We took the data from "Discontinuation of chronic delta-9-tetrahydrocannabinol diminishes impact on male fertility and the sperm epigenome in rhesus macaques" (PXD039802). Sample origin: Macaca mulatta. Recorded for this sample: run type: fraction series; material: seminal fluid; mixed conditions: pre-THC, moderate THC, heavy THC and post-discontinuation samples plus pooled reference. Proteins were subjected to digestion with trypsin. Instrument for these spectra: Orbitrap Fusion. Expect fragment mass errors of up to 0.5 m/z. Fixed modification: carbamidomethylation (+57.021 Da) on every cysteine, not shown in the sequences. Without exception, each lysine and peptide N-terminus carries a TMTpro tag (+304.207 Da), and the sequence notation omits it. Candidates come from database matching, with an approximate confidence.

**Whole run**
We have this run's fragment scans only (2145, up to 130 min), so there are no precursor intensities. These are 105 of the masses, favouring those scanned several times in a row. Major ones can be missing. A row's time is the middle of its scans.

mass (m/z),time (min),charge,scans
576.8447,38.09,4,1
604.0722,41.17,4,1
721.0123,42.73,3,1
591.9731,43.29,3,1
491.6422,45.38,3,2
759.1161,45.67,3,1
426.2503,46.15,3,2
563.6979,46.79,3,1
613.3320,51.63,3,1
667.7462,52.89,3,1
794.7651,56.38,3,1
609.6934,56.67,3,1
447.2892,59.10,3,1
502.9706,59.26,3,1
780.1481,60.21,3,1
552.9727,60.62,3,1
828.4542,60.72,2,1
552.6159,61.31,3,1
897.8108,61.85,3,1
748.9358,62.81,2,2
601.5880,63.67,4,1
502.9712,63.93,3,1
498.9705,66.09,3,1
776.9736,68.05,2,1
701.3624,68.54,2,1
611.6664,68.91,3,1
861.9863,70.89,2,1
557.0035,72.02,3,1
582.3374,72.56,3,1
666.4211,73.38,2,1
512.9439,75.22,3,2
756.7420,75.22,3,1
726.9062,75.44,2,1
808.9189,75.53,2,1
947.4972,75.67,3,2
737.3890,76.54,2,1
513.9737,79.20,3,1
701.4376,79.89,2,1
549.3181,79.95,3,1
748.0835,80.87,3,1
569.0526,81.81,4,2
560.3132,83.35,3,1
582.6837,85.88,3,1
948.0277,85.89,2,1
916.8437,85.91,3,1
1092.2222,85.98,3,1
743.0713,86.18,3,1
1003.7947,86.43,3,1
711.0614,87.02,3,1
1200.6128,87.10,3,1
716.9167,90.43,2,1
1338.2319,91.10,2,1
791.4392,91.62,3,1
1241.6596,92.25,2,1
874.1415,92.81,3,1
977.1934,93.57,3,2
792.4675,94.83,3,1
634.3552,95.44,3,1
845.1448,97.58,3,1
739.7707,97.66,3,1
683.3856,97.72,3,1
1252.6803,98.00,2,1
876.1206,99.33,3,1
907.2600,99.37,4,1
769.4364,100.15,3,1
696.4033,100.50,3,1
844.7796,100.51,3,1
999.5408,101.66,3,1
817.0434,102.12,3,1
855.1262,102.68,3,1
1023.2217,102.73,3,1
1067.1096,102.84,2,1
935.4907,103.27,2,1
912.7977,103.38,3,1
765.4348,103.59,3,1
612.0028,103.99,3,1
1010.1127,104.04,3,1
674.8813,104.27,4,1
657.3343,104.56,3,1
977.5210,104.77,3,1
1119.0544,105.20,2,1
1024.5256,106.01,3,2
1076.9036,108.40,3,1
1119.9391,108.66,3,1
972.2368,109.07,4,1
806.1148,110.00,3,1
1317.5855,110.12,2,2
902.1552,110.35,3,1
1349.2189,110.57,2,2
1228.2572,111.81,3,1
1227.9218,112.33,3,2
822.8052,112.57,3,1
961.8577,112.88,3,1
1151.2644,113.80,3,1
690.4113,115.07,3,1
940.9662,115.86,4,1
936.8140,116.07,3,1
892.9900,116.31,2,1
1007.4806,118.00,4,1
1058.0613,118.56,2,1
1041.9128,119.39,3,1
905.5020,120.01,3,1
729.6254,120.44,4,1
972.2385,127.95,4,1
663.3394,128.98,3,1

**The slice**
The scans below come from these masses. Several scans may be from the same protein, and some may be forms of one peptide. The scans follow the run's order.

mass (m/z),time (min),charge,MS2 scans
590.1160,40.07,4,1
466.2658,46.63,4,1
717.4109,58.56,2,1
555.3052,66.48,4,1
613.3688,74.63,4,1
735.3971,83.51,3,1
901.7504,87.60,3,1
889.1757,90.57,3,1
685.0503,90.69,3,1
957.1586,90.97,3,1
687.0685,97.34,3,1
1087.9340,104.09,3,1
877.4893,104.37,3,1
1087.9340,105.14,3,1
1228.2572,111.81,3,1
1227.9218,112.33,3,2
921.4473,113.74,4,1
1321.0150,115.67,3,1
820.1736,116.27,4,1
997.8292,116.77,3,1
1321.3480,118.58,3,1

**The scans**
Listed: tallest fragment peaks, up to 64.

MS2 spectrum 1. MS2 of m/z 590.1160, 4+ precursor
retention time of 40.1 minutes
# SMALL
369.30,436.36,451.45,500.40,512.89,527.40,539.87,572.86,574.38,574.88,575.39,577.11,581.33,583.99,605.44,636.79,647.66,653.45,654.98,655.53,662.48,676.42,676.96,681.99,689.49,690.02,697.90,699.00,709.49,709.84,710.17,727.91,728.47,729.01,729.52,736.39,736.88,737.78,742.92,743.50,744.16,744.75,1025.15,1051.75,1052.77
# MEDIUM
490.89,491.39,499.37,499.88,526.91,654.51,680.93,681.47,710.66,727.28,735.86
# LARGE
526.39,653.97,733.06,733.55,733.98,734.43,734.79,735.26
Rank 1: KNEAPPDNKK
Chance of being right: 0.98
Protein: Choline transporter-like protein (SLC44A4, F7EZR6)
Annotated peaks: 451.45 y(1) | 499.37 y(3) 2+ | 605.44 y(5) 2+ | 653.97 y(6) 2+ | 689.49 y(7) 2+ | 490.89 b(3) 2+ | 1051.75 b(4) | 526.39 b(4) 2+ | 574.88 b(5) 2+ | 709.49 a(1) | 1052.77 b(4) 13C

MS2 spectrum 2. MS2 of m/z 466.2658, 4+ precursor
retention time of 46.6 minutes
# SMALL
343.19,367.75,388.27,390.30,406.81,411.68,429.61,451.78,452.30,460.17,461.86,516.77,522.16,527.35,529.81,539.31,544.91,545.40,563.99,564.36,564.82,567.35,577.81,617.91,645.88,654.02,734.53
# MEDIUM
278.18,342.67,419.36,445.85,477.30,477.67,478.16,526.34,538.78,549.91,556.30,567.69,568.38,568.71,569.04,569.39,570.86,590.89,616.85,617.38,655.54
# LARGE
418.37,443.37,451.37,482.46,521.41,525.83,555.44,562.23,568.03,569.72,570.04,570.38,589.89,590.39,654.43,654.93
Rank 1: LHEQCRPWK
Chance of being right: 0.99
Protein: Folate receptor alpha (FOLR1, F7BP60)
Annotated peaks: 451.37 y(1) | 734.53 y(3) | 445.85 y(4) 2+ | 525.83 y(5) 2+ | 589.89 y(6) 2+ | 654.43 y(7) 2+ | 482.46 y(8) 3+ | 418.37 b(1) | 555.44 b(2) | 406.81 b(4) 2+ | 564.82 b(6) 2+ | 390.30 a(1) | 419.36 b(1) 13C

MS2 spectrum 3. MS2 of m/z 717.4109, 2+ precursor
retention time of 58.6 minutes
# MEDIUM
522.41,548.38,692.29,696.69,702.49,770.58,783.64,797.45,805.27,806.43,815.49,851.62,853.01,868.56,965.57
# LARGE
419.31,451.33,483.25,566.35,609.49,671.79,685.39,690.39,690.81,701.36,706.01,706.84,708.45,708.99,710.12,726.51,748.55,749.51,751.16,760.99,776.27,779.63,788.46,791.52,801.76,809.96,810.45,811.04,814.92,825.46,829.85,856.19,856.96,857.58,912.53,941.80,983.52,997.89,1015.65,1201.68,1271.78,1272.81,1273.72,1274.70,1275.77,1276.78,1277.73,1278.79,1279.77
Rank 1: NFCVSAK
Chance of being right: 0.99
Protein: Choline transporter-like protein (SLC44A4, F7EZR6)
Annotated peaks: 451.33 y(1) | 522.41 y(2) | 609.49 y(3) | 868.56 y(5) | 1015.65 y(6) | 419.31 b(1) | 566.35 b(2) | 726.51 b(3) | 825.46 b(4) | 912.53 b(5) | 983.52 b(6) | 548.38 b(2)-H2O | 965.57 b(6)-H2O | 797.45 a(4)

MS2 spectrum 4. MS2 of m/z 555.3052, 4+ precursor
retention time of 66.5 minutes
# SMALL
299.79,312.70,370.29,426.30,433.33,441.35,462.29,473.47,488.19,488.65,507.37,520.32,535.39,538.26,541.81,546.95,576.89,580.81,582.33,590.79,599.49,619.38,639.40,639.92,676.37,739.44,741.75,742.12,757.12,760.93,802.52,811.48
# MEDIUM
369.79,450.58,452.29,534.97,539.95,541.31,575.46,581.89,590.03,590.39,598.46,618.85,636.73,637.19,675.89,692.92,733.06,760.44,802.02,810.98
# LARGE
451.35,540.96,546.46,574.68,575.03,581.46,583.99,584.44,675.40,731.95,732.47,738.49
Rank 1: HSCPHPSEILGTFK
Chance of being right: 0.99
Protein: Glutathione peroxidase (GPX5, F6Q074)
Annotated peaks: 451.35 y(1) | 598.46 y(2) | 299.79 y(2) 2+ | 462.29 b(5) 2+ | 618.85 b(8) 2+ | 675.40 b(9) 2+ | 731.95 b(10) 2+ | 760.44 b(11) 2+ | 810.98 b(12) 2+ | 540.96 b(12) 3+ | 433.33 y(1)-H2O | 802.02 b(12)-H2O 2+ | 452.29 y(1) 13C | 599.49 y(2) 13C

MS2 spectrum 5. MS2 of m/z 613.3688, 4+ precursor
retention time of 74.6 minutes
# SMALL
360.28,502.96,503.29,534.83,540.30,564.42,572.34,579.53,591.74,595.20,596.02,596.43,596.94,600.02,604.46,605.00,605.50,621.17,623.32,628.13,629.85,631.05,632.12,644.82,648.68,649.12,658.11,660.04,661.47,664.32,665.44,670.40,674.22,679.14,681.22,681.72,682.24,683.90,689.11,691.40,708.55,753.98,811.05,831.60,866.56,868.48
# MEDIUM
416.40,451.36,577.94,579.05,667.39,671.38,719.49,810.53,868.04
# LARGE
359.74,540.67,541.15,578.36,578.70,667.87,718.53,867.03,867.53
Rank 1: QEPGDNKEILPGLK
Chance of being right: 0.99
Protein: Glutathione peroxidase (GPX5, F6Q074)
Annotated peaks: 451.36 y(1) | 564.42 y(2) | 718.53 y(4) | 359.74 y(4) 2+ | 502.96 y(8) 3+ | 579.05 y(10) 3+ | 867.03 b(10) 2+ | 416.40 y(5) 2+ or b(5) 2+ | 810.53 y(9) 2+ or b(9) 2+ | 719.49 y(4) 13C

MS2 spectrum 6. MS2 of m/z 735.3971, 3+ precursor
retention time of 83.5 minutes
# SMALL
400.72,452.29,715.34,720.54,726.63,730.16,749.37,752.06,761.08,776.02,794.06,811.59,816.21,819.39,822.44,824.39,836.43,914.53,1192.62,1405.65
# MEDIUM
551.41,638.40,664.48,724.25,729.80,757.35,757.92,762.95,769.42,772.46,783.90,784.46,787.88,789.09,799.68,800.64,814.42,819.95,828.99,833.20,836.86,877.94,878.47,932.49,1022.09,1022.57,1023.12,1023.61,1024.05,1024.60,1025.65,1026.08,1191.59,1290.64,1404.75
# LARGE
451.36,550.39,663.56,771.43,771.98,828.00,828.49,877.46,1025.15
Rank 1: AFDMYSGDVNHLVK
Chance of being right: 0.99
Protein: FAM3 metabolism regulating signaling molecule D (FAM3D, A0A5F7ZB60)
Annotated peaks: 451.36 y(1) | 550.39 y(2) | 663.56 y(3) | 800.64 y(4) | 783.90 y(11) 2+ | 638.40 b(3) | 769.42 b(4) | 932.49 b(5) | 1191.59 b(8) | 1290.64 b(9) | 1404.75 b(10) | 771.43 b(11) 2+ | 828.00 b(12) 2+ | 877.46 b(13) 2+ | 914.53 y(5) or b(5)-H2O | 452.29 y(1) 13C | 551.41 y(2) 13C | 664.48 y(3) 13C | 1192.62 b(8) 13C | 1405.65 b(10) 13C

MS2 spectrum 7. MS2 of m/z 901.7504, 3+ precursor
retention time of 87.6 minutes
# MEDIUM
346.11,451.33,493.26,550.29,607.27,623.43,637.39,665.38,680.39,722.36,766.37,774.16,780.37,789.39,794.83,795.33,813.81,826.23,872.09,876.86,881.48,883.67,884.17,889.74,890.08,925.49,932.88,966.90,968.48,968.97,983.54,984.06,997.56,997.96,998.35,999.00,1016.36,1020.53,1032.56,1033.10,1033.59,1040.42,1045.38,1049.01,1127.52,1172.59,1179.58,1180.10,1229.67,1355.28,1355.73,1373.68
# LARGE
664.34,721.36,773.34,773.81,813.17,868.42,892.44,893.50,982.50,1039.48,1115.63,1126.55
Rank 1: GGGFGGGSSFGGGSGFSGGGFGGGGFGGGR
Chance of being right: 0.99
Protein: Keratin, type II cytoskeletal 2 epidermal (KRT2, P35908, Homo sapiens) (or a close relative), a common contaminant
Annotated peaks: 346.11 y(4) | 493.26 y(5) | 550.29 y(6) | 607.27 y(7) | 664.34 y(8) | 721.36 y(9) | 868.42 y(10) | 925.49 y(11) | 982.50 y(12) | 1039.48 y(13) | 1126.55 y(14) | 637.39 y(15) 2+ | 766.37 y(19) 2+ | 795.33 y(20) 2+ | 984.06 y(24) 2+ | 623.43 b(4) | 680.39 b(5) | 881.48 b(8) | 968.48 b(9) | 1115.63 b(10) | 1172.59 b(11) | 1229.67 b(12) | 1373.68 b(14) | 789.39 b(16) 2+ | 890.08 b(19) 2+ | 1020.53 b(22) 2+ | 1049.01 b(23) 2+ | 1179.58 b(26) 2+ | 1355.73 b(14)-H2O | 780.37 b(16)-H2O 2+ | 665.38 y(8) 13C | 722.36 y(9) 13C | 983.54 y(12) 13C | 1040.42 y(13) 13C | 1127.52 y(14) 13C

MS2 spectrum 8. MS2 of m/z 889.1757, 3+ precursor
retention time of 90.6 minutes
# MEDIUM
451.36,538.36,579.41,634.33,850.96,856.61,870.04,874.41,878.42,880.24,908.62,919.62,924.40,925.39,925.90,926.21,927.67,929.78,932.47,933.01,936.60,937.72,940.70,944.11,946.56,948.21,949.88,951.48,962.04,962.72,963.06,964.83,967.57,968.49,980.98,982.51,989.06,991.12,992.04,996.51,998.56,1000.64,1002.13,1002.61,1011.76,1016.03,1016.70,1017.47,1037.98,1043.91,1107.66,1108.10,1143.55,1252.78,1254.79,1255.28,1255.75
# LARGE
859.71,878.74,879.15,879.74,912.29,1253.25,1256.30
Rank 1: DVDNAYMIKVELQSK
Chance of being right: 0.45
Lower-ranked matches: anything else [0.55]
Protein: Keratin, type II cytoskeletal 2 epidermal (KRT2, P35908, Homo sapiens) (or a close relative), a common contaminant, if the peptide is right
Annotated peaks: 451.36 y(1) | 538.36 y(2) | 908.62 y(5) | 924.40 y(10) 2+ | 1016.70 y(12) 2+ | 634.33 b(3) | 982.51 b(6) | 879.15 b(10) 2+ | 944.11 b(11) 2+ | 1000.64 b(12) 2+ | 1108.10 b(14) 2+

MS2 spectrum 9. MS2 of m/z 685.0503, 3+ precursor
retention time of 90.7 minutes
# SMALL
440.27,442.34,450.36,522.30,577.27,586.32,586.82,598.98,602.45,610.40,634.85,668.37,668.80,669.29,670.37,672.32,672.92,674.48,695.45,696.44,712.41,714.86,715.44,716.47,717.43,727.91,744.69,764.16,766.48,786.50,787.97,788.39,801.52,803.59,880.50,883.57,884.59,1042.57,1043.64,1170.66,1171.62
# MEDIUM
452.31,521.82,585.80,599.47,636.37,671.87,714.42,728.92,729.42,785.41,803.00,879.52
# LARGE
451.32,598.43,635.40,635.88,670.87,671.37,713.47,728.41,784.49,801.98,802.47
Rank 1: PSINYYQVADFK
Chance of being right: 0.99
Protein: Ribonuclease T2 (RNASET2, F7ASF6)
Annotated peaks: 451.32 y(1) | 598.43 y(2) | 713.47 y(3) | 784.49 y(4) | 883.57 y(5) | 442.34 y(5) 2+ | 602.45 b(3) | 716.47 b(4) | 879.52 b(5) | 1042.57 b(6) | 521.82 b(6) 2+ | 1170.66 b(7) | 585.80 b(7) 2+ | 635.40 b(8) 2+ | 670.87 b(9) 2+ | 728.41 b(10) 2+ | 801.98 b(11) 2+ | 695.45 y(3)-H2O | 766.48 y(4)-H2O | 452.31 y(1) 13C | 714.42 y(3) 13C | 785.41 y(4) 13C | 880.50 b(5) 13C | 884.59 y(5) 13C | 1043.64 b(6) 13C | 1171.62 b(7) 13C

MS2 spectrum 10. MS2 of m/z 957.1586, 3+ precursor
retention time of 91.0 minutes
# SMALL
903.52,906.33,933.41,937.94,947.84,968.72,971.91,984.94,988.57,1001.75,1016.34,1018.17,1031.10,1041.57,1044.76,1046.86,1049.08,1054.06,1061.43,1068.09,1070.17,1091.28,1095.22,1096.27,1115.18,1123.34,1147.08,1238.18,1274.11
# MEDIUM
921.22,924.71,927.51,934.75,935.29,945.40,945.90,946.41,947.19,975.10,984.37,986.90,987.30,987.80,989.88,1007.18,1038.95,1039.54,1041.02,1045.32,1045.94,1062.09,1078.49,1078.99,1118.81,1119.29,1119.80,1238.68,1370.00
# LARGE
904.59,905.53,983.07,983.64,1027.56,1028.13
Rank 1: unknown

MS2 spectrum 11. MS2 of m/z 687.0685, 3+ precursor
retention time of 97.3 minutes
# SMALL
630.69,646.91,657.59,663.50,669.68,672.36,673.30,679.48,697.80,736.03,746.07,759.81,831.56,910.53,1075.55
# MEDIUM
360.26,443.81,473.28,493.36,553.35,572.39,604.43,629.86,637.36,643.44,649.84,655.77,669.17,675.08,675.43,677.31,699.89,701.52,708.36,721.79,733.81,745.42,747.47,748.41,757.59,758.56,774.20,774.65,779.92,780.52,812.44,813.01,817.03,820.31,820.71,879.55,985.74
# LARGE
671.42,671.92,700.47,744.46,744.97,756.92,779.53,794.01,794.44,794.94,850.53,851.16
Rank 1: GLNIALVN[Deamidated]GTTGAVLGQR
Chance of being right: 0.65
Lower-ranked matches: anything else [0.35]
Protein: FAM3 metabolism regulating signaling molecule D (FAM3D, A0A5F7ZB60), if the peptide is right
Annotated peaks: 360.26 y(3) | 473.28 y(4) | 572.39 y(5) | 643.44 y(6) | 700.47 y(7) | 679.48 y(14) 2+ | 985.74 b(7) | 629.86 b(10) 2+ | 744.46 b(13) 2+ | 794.01 b(14) 2+ | 850.53 b(15) 2+ | 671.42 b(11)-H2O 2+ | 701.52 y(7) 13C

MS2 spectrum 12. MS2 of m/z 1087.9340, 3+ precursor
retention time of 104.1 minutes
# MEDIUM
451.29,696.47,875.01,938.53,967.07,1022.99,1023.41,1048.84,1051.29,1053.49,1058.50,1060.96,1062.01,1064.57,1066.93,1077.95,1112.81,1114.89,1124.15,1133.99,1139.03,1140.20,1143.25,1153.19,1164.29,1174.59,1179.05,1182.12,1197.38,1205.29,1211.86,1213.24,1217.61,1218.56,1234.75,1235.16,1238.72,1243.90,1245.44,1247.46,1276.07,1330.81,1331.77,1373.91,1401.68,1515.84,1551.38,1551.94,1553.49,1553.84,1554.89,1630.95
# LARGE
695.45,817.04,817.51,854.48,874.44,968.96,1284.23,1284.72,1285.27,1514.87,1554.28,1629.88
Rank 1: GTIYDYEAIALN[Deamidated]KNEYVPFK
Chance of being right: 0.95
Protein: Glutathione peroxidase (GPX5, F6Q074)
Annotated peaks: 451.29 y(1) | 695.45 y(3) | 817.04 y(8) 2+ | 874.44 y(9) 2+ | 1023.41 y(12) 2+ | 854.48 b(5) | 1217.61 b(8) | 1330.81 b(9) | 1401.68 b(10) | 1514.87 b(11) | 1629.88 b(12) | 1153.19 b(15) 2+ | 1234.75 b(16) 2+ | 1284.23 b(17) 2+ | 696.47 y(3) 13C | 1218.56 b(8) 13C | 1331.77 b(9) 13C | 1515.84 b(11) 13C | 1630.95 b(12) 13C

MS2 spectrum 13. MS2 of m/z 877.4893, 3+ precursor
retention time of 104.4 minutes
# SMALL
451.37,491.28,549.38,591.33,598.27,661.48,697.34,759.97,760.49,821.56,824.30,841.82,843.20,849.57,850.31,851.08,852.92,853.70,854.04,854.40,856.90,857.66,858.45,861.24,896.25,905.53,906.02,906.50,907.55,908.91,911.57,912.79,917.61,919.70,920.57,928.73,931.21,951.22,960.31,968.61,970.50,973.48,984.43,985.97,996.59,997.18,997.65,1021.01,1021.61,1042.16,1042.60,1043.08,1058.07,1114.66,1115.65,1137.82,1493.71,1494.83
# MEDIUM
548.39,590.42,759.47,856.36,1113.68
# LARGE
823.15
Rank 1: WVPETPVPGSDLQVCLPK
Chance of being right: 0.99
Protein: Glypican-3 (GPC3, A0A1D5QAU1)
Annotated peaks: 451.37 y(1) | 548.39 y(2) | 661.48 y(3) | 821.56 y(4) | 920.57 y(5) | 759.47 y(11) 2+ | 857.66 y(13) 2+ | 1021.01 y(16) 2+ | 590.42 b(2) | 917.61 b(5) | 1113.68 b(7) | 856.36 b(13) 2+ | 905.53 b(14) 2+ | 1042.16 b(16) 2+ | 996.59 b(6)-H2O | 549.38 y(2) 13C | 591.33 b(2) 13C | 1114.66 b(7) 13C

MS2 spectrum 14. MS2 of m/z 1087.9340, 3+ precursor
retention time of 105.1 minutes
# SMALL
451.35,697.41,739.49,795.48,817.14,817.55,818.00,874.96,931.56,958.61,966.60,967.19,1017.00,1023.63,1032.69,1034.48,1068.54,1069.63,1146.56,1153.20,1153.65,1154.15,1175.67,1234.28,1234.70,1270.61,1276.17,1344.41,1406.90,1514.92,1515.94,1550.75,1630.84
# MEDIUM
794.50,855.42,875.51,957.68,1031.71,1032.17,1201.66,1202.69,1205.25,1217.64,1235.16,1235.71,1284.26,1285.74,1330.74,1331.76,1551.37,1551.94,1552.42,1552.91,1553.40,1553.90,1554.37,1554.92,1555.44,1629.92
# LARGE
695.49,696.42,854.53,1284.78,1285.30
Same precursor as scan 12. A modification may sit on another residue here, which would move the fragments between the two sites. Shared peaks include that scan's b(8), b(9), b(11), b(15) 2+, b(16) 2+, b(17) 2+, y(1) and y(3).
Rank 1: GTIYDYEAIALNKN[Deamidated]EYVPFK
Chance of being right: 0.60
Lower-ranked matches: GTIYDYEAIALN[Deamidated]KNEYVPFK [0.35]
Protein: Glutathione peroxidase (GPX5, F6Q074)
Annotated peaks, taking the likeliest candidate: 451.35 y(1) | 695.49 y(3) | 794.50 y(4) | 957.68 y(5) | 1201.66 y(7) | 817.55 y(8) 2+ | 966.60 y(11) 2+ | 739.49 b(4) | 854.53 b(5) | 1146.56 b(7) | 1217.64 b(8) | 1330.74 b(9) | 1514.92 b(11) | 1153.20 b(15) 2+ | 1234.70 b(16) 2+ | 1284.26 b(17) 2+ | 696.42 y(3) 13C | 795.48 y(4) 13C | 855.42 b(5) 13C | 958.61 y(5) 13C | 1202.69 y(7) 13C | 1331.76 b(9) 13C | 1515.94 b(11) 13C

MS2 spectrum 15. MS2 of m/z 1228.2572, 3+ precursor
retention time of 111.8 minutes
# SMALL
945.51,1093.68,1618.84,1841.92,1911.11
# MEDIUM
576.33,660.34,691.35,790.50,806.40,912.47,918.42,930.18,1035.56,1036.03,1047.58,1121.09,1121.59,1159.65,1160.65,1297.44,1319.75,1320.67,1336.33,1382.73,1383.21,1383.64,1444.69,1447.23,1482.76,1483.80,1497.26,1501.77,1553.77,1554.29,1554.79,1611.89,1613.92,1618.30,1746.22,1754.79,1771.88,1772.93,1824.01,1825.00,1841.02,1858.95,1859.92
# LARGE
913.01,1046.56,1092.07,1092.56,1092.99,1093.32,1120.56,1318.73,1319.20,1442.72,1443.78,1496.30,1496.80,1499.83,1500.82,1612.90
Rank 1: HFIQDTCLYECSPNLGPWIQ[Deamidated]QVDQSWR
Chance of being right: 0.80
Lower-ranked matches: HFIQDTCLYECSPNLGPWIQQ[Deamidated]VDQSWR [0.10]
Protein: Folate receptor alpha (FOLR1, F7BP60)
Annotated peaks, taking the likeliest candidate: 576.33 y(4) | 691.35 y(5) | 790.50 y(6) | 918.42 y(7) | 913.01 y(15) 2+ | 945.51 b(5) | 1046.56 b(6) | 660.34 b(8) 2+ | 1611.89 b(10) | 806.40 b(10) 2+ | 1771.88 b(11) | 1858.95 b(12) | 930.18 b(12) 2+ | 1035.56 b(14) 2+ | 1092.07 b(15) 2+ | 1120.56 b(16) 2+ | 1318.73 b(19) 2+ | 1383.21 b(20) 2+ | 1447.23 b(21) 2+ | 1496.80 b(22) 2+ | 1554.29 b(23) 2+ | 1618.30 b(24) 2+ | 1482.76 b(9) or y(12)-H2O | 1754.79 b(26) 2+ or b(11)-NH3 | 1772.93 b(11) 13C | 1859.92 b(12) 13C

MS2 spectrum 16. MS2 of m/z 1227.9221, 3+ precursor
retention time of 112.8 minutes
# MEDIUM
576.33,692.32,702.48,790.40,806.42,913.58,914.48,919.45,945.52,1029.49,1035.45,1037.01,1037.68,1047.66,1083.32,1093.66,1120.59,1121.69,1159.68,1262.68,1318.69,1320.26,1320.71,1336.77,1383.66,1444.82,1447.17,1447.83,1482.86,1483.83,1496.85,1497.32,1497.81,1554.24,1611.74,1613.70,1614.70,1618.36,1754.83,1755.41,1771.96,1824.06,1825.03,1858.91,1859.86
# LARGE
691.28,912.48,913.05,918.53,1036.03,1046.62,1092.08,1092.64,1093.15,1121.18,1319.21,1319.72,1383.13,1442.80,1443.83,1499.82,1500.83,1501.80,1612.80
Rank 1: HFIQDTCLYECSPNLGPWIQQVDQSWR
Chance of being right: 0.99
Protein: Folate receptor alpha (FOLR1, F7BP60)
Annotated peaks: 576.33 y(4) | 691.28 y(5) | 790.40 y(6) | 918.53 y(7) | 1159.68 y(9) | 1442.80 y(11) | 1499.82 y(12) | 1612.80 y(13) | 1824.06 y(15) | 912.48 y(15) 2+ | 702.48 b(3) | 945.52 b(5) | 1319.72 b(8) | 1482.86 b(9) | 1611.74 b(10) | 806.42 b(10) 2+ | 1771.96 b(11) | 1858.91 b(12) | 1035.45 b(14) 2+ | 1092.08 b(15) 2+ | 1120.59 b(16) 2+ | 1383.13 b(20) 2+ | 1447.17 b(21) 2+ | 1554.24 b(23) 2+ | 1029.49 y(8)-NH3 | 1046.62 b(6) or y(8) | 1318.69 y(21) 2+ or b(19) 2+ | 692.32 y(5) 13C | 919.45 y(7) 13C | 1443.83 y(11) 13C | 1483.83 b(9) 13C | 1500.83 y(12) 13C | 1613.70 y(13) 13C | 1825.03 y(15) 13C | 1859.86 b(12) 13C

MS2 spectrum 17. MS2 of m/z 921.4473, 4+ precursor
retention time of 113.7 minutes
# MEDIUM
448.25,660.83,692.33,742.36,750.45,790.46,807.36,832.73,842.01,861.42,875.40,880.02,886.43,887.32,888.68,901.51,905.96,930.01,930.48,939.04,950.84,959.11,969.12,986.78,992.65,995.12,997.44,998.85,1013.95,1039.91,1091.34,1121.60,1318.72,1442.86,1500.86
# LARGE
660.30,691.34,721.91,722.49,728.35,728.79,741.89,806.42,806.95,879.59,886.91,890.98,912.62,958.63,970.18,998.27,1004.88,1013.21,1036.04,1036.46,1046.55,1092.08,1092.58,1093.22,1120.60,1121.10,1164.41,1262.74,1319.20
Rank 1: HFIQDTCLYECSPNLGPWIQQVDQSWR at M+1
Chance of being right: 0.40
Lower-ranked matches: HFIQDTCLYECSPN[Deamidated]LGPWIQQVDQSWR [0.40]; anything else [0.20]
Protein: Folate receptor alpha (FOLR1, F7BP60)
Annotated peaks, taking the likeliest candidate: 448.25 y(3) | 691.34 y(5) | 790.46 y(6) | 1442.86 y(11) | 721.91 y(11) 2+ | 750.45 y(12) 2+ | 806.95 y(13) 2+ | 912.62 y(15) 2+ | 1036.46 y(17) 2+ | 660.30 b(8) 2+ | 741.89 b(9) 2+ | 806.42 b(10) 2+ | 886.43 b(11) 2+ | 930.01 b(12) 2+ | 1092.08 b(15) 2+ | 1120.60 b(16) 2+ | 901.51 y(7)-NH3 | 1046.55 y(8) or b(6) | 1318.72 y(21) 2+ or b(19) 2+ | 692.33 y(5) 13C

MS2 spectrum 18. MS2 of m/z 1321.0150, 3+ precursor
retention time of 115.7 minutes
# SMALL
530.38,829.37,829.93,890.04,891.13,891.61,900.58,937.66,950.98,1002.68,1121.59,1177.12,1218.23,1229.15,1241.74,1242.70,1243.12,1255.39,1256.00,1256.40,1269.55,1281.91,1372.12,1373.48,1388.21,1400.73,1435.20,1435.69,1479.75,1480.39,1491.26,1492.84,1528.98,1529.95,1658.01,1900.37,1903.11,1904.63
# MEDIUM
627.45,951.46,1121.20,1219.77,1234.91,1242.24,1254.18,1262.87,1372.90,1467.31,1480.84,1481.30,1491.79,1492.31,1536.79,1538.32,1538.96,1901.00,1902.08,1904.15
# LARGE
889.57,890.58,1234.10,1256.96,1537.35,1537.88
Rank 1: NSPDTNKYEGWPELLEMEGCLPPKPF
Chance of being right: 0.90
Protein: FAM3 metabolism regulating signaling molecule D (FAM3D, A0A5F7ZB60)
Annotated peaks: 889.57 y(5) | 1002.68 y(6) | 1219.77 y(8) | 1479.75 y(10) | 1528.98 b(8) | 1658.01 b(9) | 829.37 b(9) 2+ | 1901.00 b(11) | 951.46 b(11) 2+ | 1177.12 b(15) 2+ | 1241.74 b(16) 2+ | 1372.12 b(18) 2+ | 1480.39 b(20) 2+ | 1536.79 b(21) 2+ | 1234.10 b(24) 3+ | 1529.95 b(8) 13C

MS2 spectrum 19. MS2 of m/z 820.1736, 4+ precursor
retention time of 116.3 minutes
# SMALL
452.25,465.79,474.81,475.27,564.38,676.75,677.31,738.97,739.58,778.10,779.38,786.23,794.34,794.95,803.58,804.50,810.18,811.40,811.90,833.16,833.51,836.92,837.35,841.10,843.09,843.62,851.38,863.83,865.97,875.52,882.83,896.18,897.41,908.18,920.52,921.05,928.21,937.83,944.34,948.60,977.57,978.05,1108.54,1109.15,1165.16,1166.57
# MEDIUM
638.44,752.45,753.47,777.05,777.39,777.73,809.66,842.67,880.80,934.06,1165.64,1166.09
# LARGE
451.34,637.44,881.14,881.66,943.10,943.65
Rank 1: YDTEHLHPDLWQIFDNPVDWK at M+1
Chance of being right: 0.75
Lower-ranked matches: YDTEHLHPDLWQIFDN[Deamidated]PVDWK [0.05]; anything else [0.20]
Protein: procollagen-lysine 5-dioxygenase (PLOD3, A0A5F8ANC2), if the peptide is right
Annotated peaks, taking the likeliest candidate: 451.34 y(1) | 637.44 y(2) | 752.45 y(3) | 851.38 y(4) | 948.60 y(5) | 474.81 y(5) 2+ | 920.52 b(12) 2+ | 1165.16 b(16) 2+ | 777.39 b(16) 3+ | 809.66 b(17) 3+ | 842.67 b(18) 3+ | 881.14 b(19) 3+ | 943.10 b(20) 3+ | 833.51 y(4)-H2O | 452.25 y(1) 13C | 638.44 y(2) 13C | 753.47 y(3) 13C

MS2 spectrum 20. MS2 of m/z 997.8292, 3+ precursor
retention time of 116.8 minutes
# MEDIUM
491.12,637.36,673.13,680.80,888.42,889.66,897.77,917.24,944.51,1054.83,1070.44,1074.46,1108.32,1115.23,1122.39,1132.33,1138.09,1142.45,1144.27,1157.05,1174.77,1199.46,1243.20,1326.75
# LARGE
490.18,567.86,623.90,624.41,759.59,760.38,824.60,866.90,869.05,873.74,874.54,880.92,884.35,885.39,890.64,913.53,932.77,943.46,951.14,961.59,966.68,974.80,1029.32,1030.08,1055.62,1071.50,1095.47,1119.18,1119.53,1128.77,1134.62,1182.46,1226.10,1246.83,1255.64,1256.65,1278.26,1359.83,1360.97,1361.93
Rank 1: VIEIN[Deamidated]PYLLGTM[Oxidation]AGGAADCSFWER
Chance of being right: 0.40
Lower-ranked matches: anything else [0.60]
Protein: Proteasome subunit beta (PSMB5, G7MX33), if the peptide is right
Annotated peaks: 490.18 y(3) | 637.36 y(4) | 884.35 y(6) | 1070.44 y(8) | 1255.64 y(11) | 759.59 b(4) | 874.54 b(5) | 869.05 b(13) 2+ | 897.77 b(14) 2+ | 961.59 b(16) 2+ | 1054.83 b(18) 2+ | 824.60 b(12)-H2O 2+ | 888.42 b(14)-H2O 2+ | 917.24 b(15)-H2O 2+ | 1134.62 b(7) or b(19) 2+ | 885.39 y(6) 13C | 1256.65 y(11) 13C

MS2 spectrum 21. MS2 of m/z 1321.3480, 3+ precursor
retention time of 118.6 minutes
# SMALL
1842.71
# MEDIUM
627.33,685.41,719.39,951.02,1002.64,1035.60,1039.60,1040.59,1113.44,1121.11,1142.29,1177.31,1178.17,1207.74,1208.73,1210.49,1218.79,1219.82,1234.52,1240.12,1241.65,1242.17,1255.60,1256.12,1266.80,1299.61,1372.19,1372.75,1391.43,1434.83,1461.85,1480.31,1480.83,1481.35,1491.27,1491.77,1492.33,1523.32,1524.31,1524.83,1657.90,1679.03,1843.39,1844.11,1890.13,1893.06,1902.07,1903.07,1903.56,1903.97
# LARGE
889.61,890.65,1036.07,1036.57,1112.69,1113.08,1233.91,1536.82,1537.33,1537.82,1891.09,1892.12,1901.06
Against scan 18, this peptide measures about 1.00 Da heavier. Shared peaks include that scan's b(16) 2+, b(18) 2+, b(20) 2+, y(5), y(6) and y(8).
Rank 1: N[Deamidated]SPDTNKYEGWPELLEMEGCLPPKPF
Chance of being right: 0.75
Lower-ranked matches: anything else [0.25]
Protein: FAM3 metabolism regulating signaling molecule D (FAM3D, A0A5F7ZB60), if the peptide is right
Annotated peaks: 889.61 y(5) | 1002.64 y(6) | 1219.82 y(8) | 719.39 b(4) | 1121.11 b(14) 2+ | 1242.17 b(16) 2+ | 1372.19 b(18) 2+ | 1480.83 b(20) 2+ | 1537.33 b(21) 2+ | 1461.85 y(10)-H2O | 1890.13 b(25)-H2O 2+ | 890.65 y(5) 13C

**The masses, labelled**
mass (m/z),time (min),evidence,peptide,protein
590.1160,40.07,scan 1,KNEAPPDNKK,SLC44A4
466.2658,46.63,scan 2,LHEQCRPWK,FOLR1
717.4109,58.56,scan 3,NFCVSAK,SLC44A4
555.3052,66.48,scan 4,HSCPHPSEILGTFK,GPX5
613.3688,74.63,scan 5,QEPGDNKEILPGLK,GPX5
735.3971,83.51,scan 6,AFDMYSGDVNHLVK,FAM3D
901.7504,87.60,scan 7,GGGFGGGSSFGGGSGFSGGGFGGGGFGGGR,"KRT2 of Homo sapiens (or a close relative), a contaminant"
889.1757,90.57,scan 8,DVDNAYMIKVELQSK (only a guess),"KRT2 of Homo sapiens (or a close relative), a contaminant, if the peptide is right"
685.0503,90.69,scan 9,PSINYYQVADFK,RNASET2
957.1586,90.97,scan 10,unlabelled,-
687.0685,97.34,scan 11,GLNIALVN[Deamidated]GTTGAVLGQR (uncertain),"FAM3D, if the peptide is right"
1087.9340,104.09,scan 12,GTIYDYEAIALN[Deamidated]KNEYVPFK,GPX5
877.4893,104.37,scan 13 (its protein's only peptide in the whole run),WVPETPVPGSDLQVCLPK,GPC3 (rests on one peptide)
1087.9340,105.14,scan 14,GTIYDYEAIALNKN[Deamidated]EYVPFK (site uncertain),GPX5
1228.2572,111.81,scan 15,HFIQDTCLYECSPNLGPWIQ[Deamidated]QVDQSWR (site uncertain),FOLR1
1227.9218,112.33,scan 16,HFIQDTCLYECSPNLGPWIQQVDQSWR,FOLR1
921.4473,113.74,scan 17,HFIQDTCLYECSPNLGPWIQQVDQSWR at M+1 (uncertain),FOLR1
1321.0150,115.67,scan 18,NSPDTNKYEGWPELLEMEGCLPPKPF,FAM3D
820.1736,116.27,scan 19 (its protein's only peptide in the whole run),YDTEHLHPDLWQIFDNPVDWK at M+1 (uncertain),"PLOD3, if the peptide is right (rests on one peptide)"
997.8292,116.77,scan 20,VIEIN[Deamidated]PYLLGTM[Oxidation]AGGAADCSFWER (only a guess),"PSMB5, if the peptide is right"
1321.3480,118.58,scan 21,N[Deamidated]SPDTNKYEGWPELLEMEGCLPPKPF (uncertain),"FAM3D, if the peptide is right"

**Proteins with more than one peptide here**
- Scans 1 and 3: 2 peptides of Choline transporter-like protein (SLC44A4, F7EZR6). These scans cover residues 569-575 and 698-707 of its 710 residues.
- Scans 2, 15, 16 and 17: 2 peptides of Folate receptor alpha (FOLR1, F7BP60). These scans cover residues 53-61 and 99-125 of its 257 residues.
- Scans 4, 5, 12 and 14: 3 peptides of Glutathione peroxidase (GPX5, F6Q074). These scans cover residues 38-57, 107-120 and 154-167 of its 221 residues.
- Scans 6 and 18: 2 peptides of FAM3 metabolism regulating signaling molecule D (FAM3D, A0A5F7ZB60). These scans cover residues 122-135 and 203-228 of its 228 residues. Scans 11 and 21 may belong here too.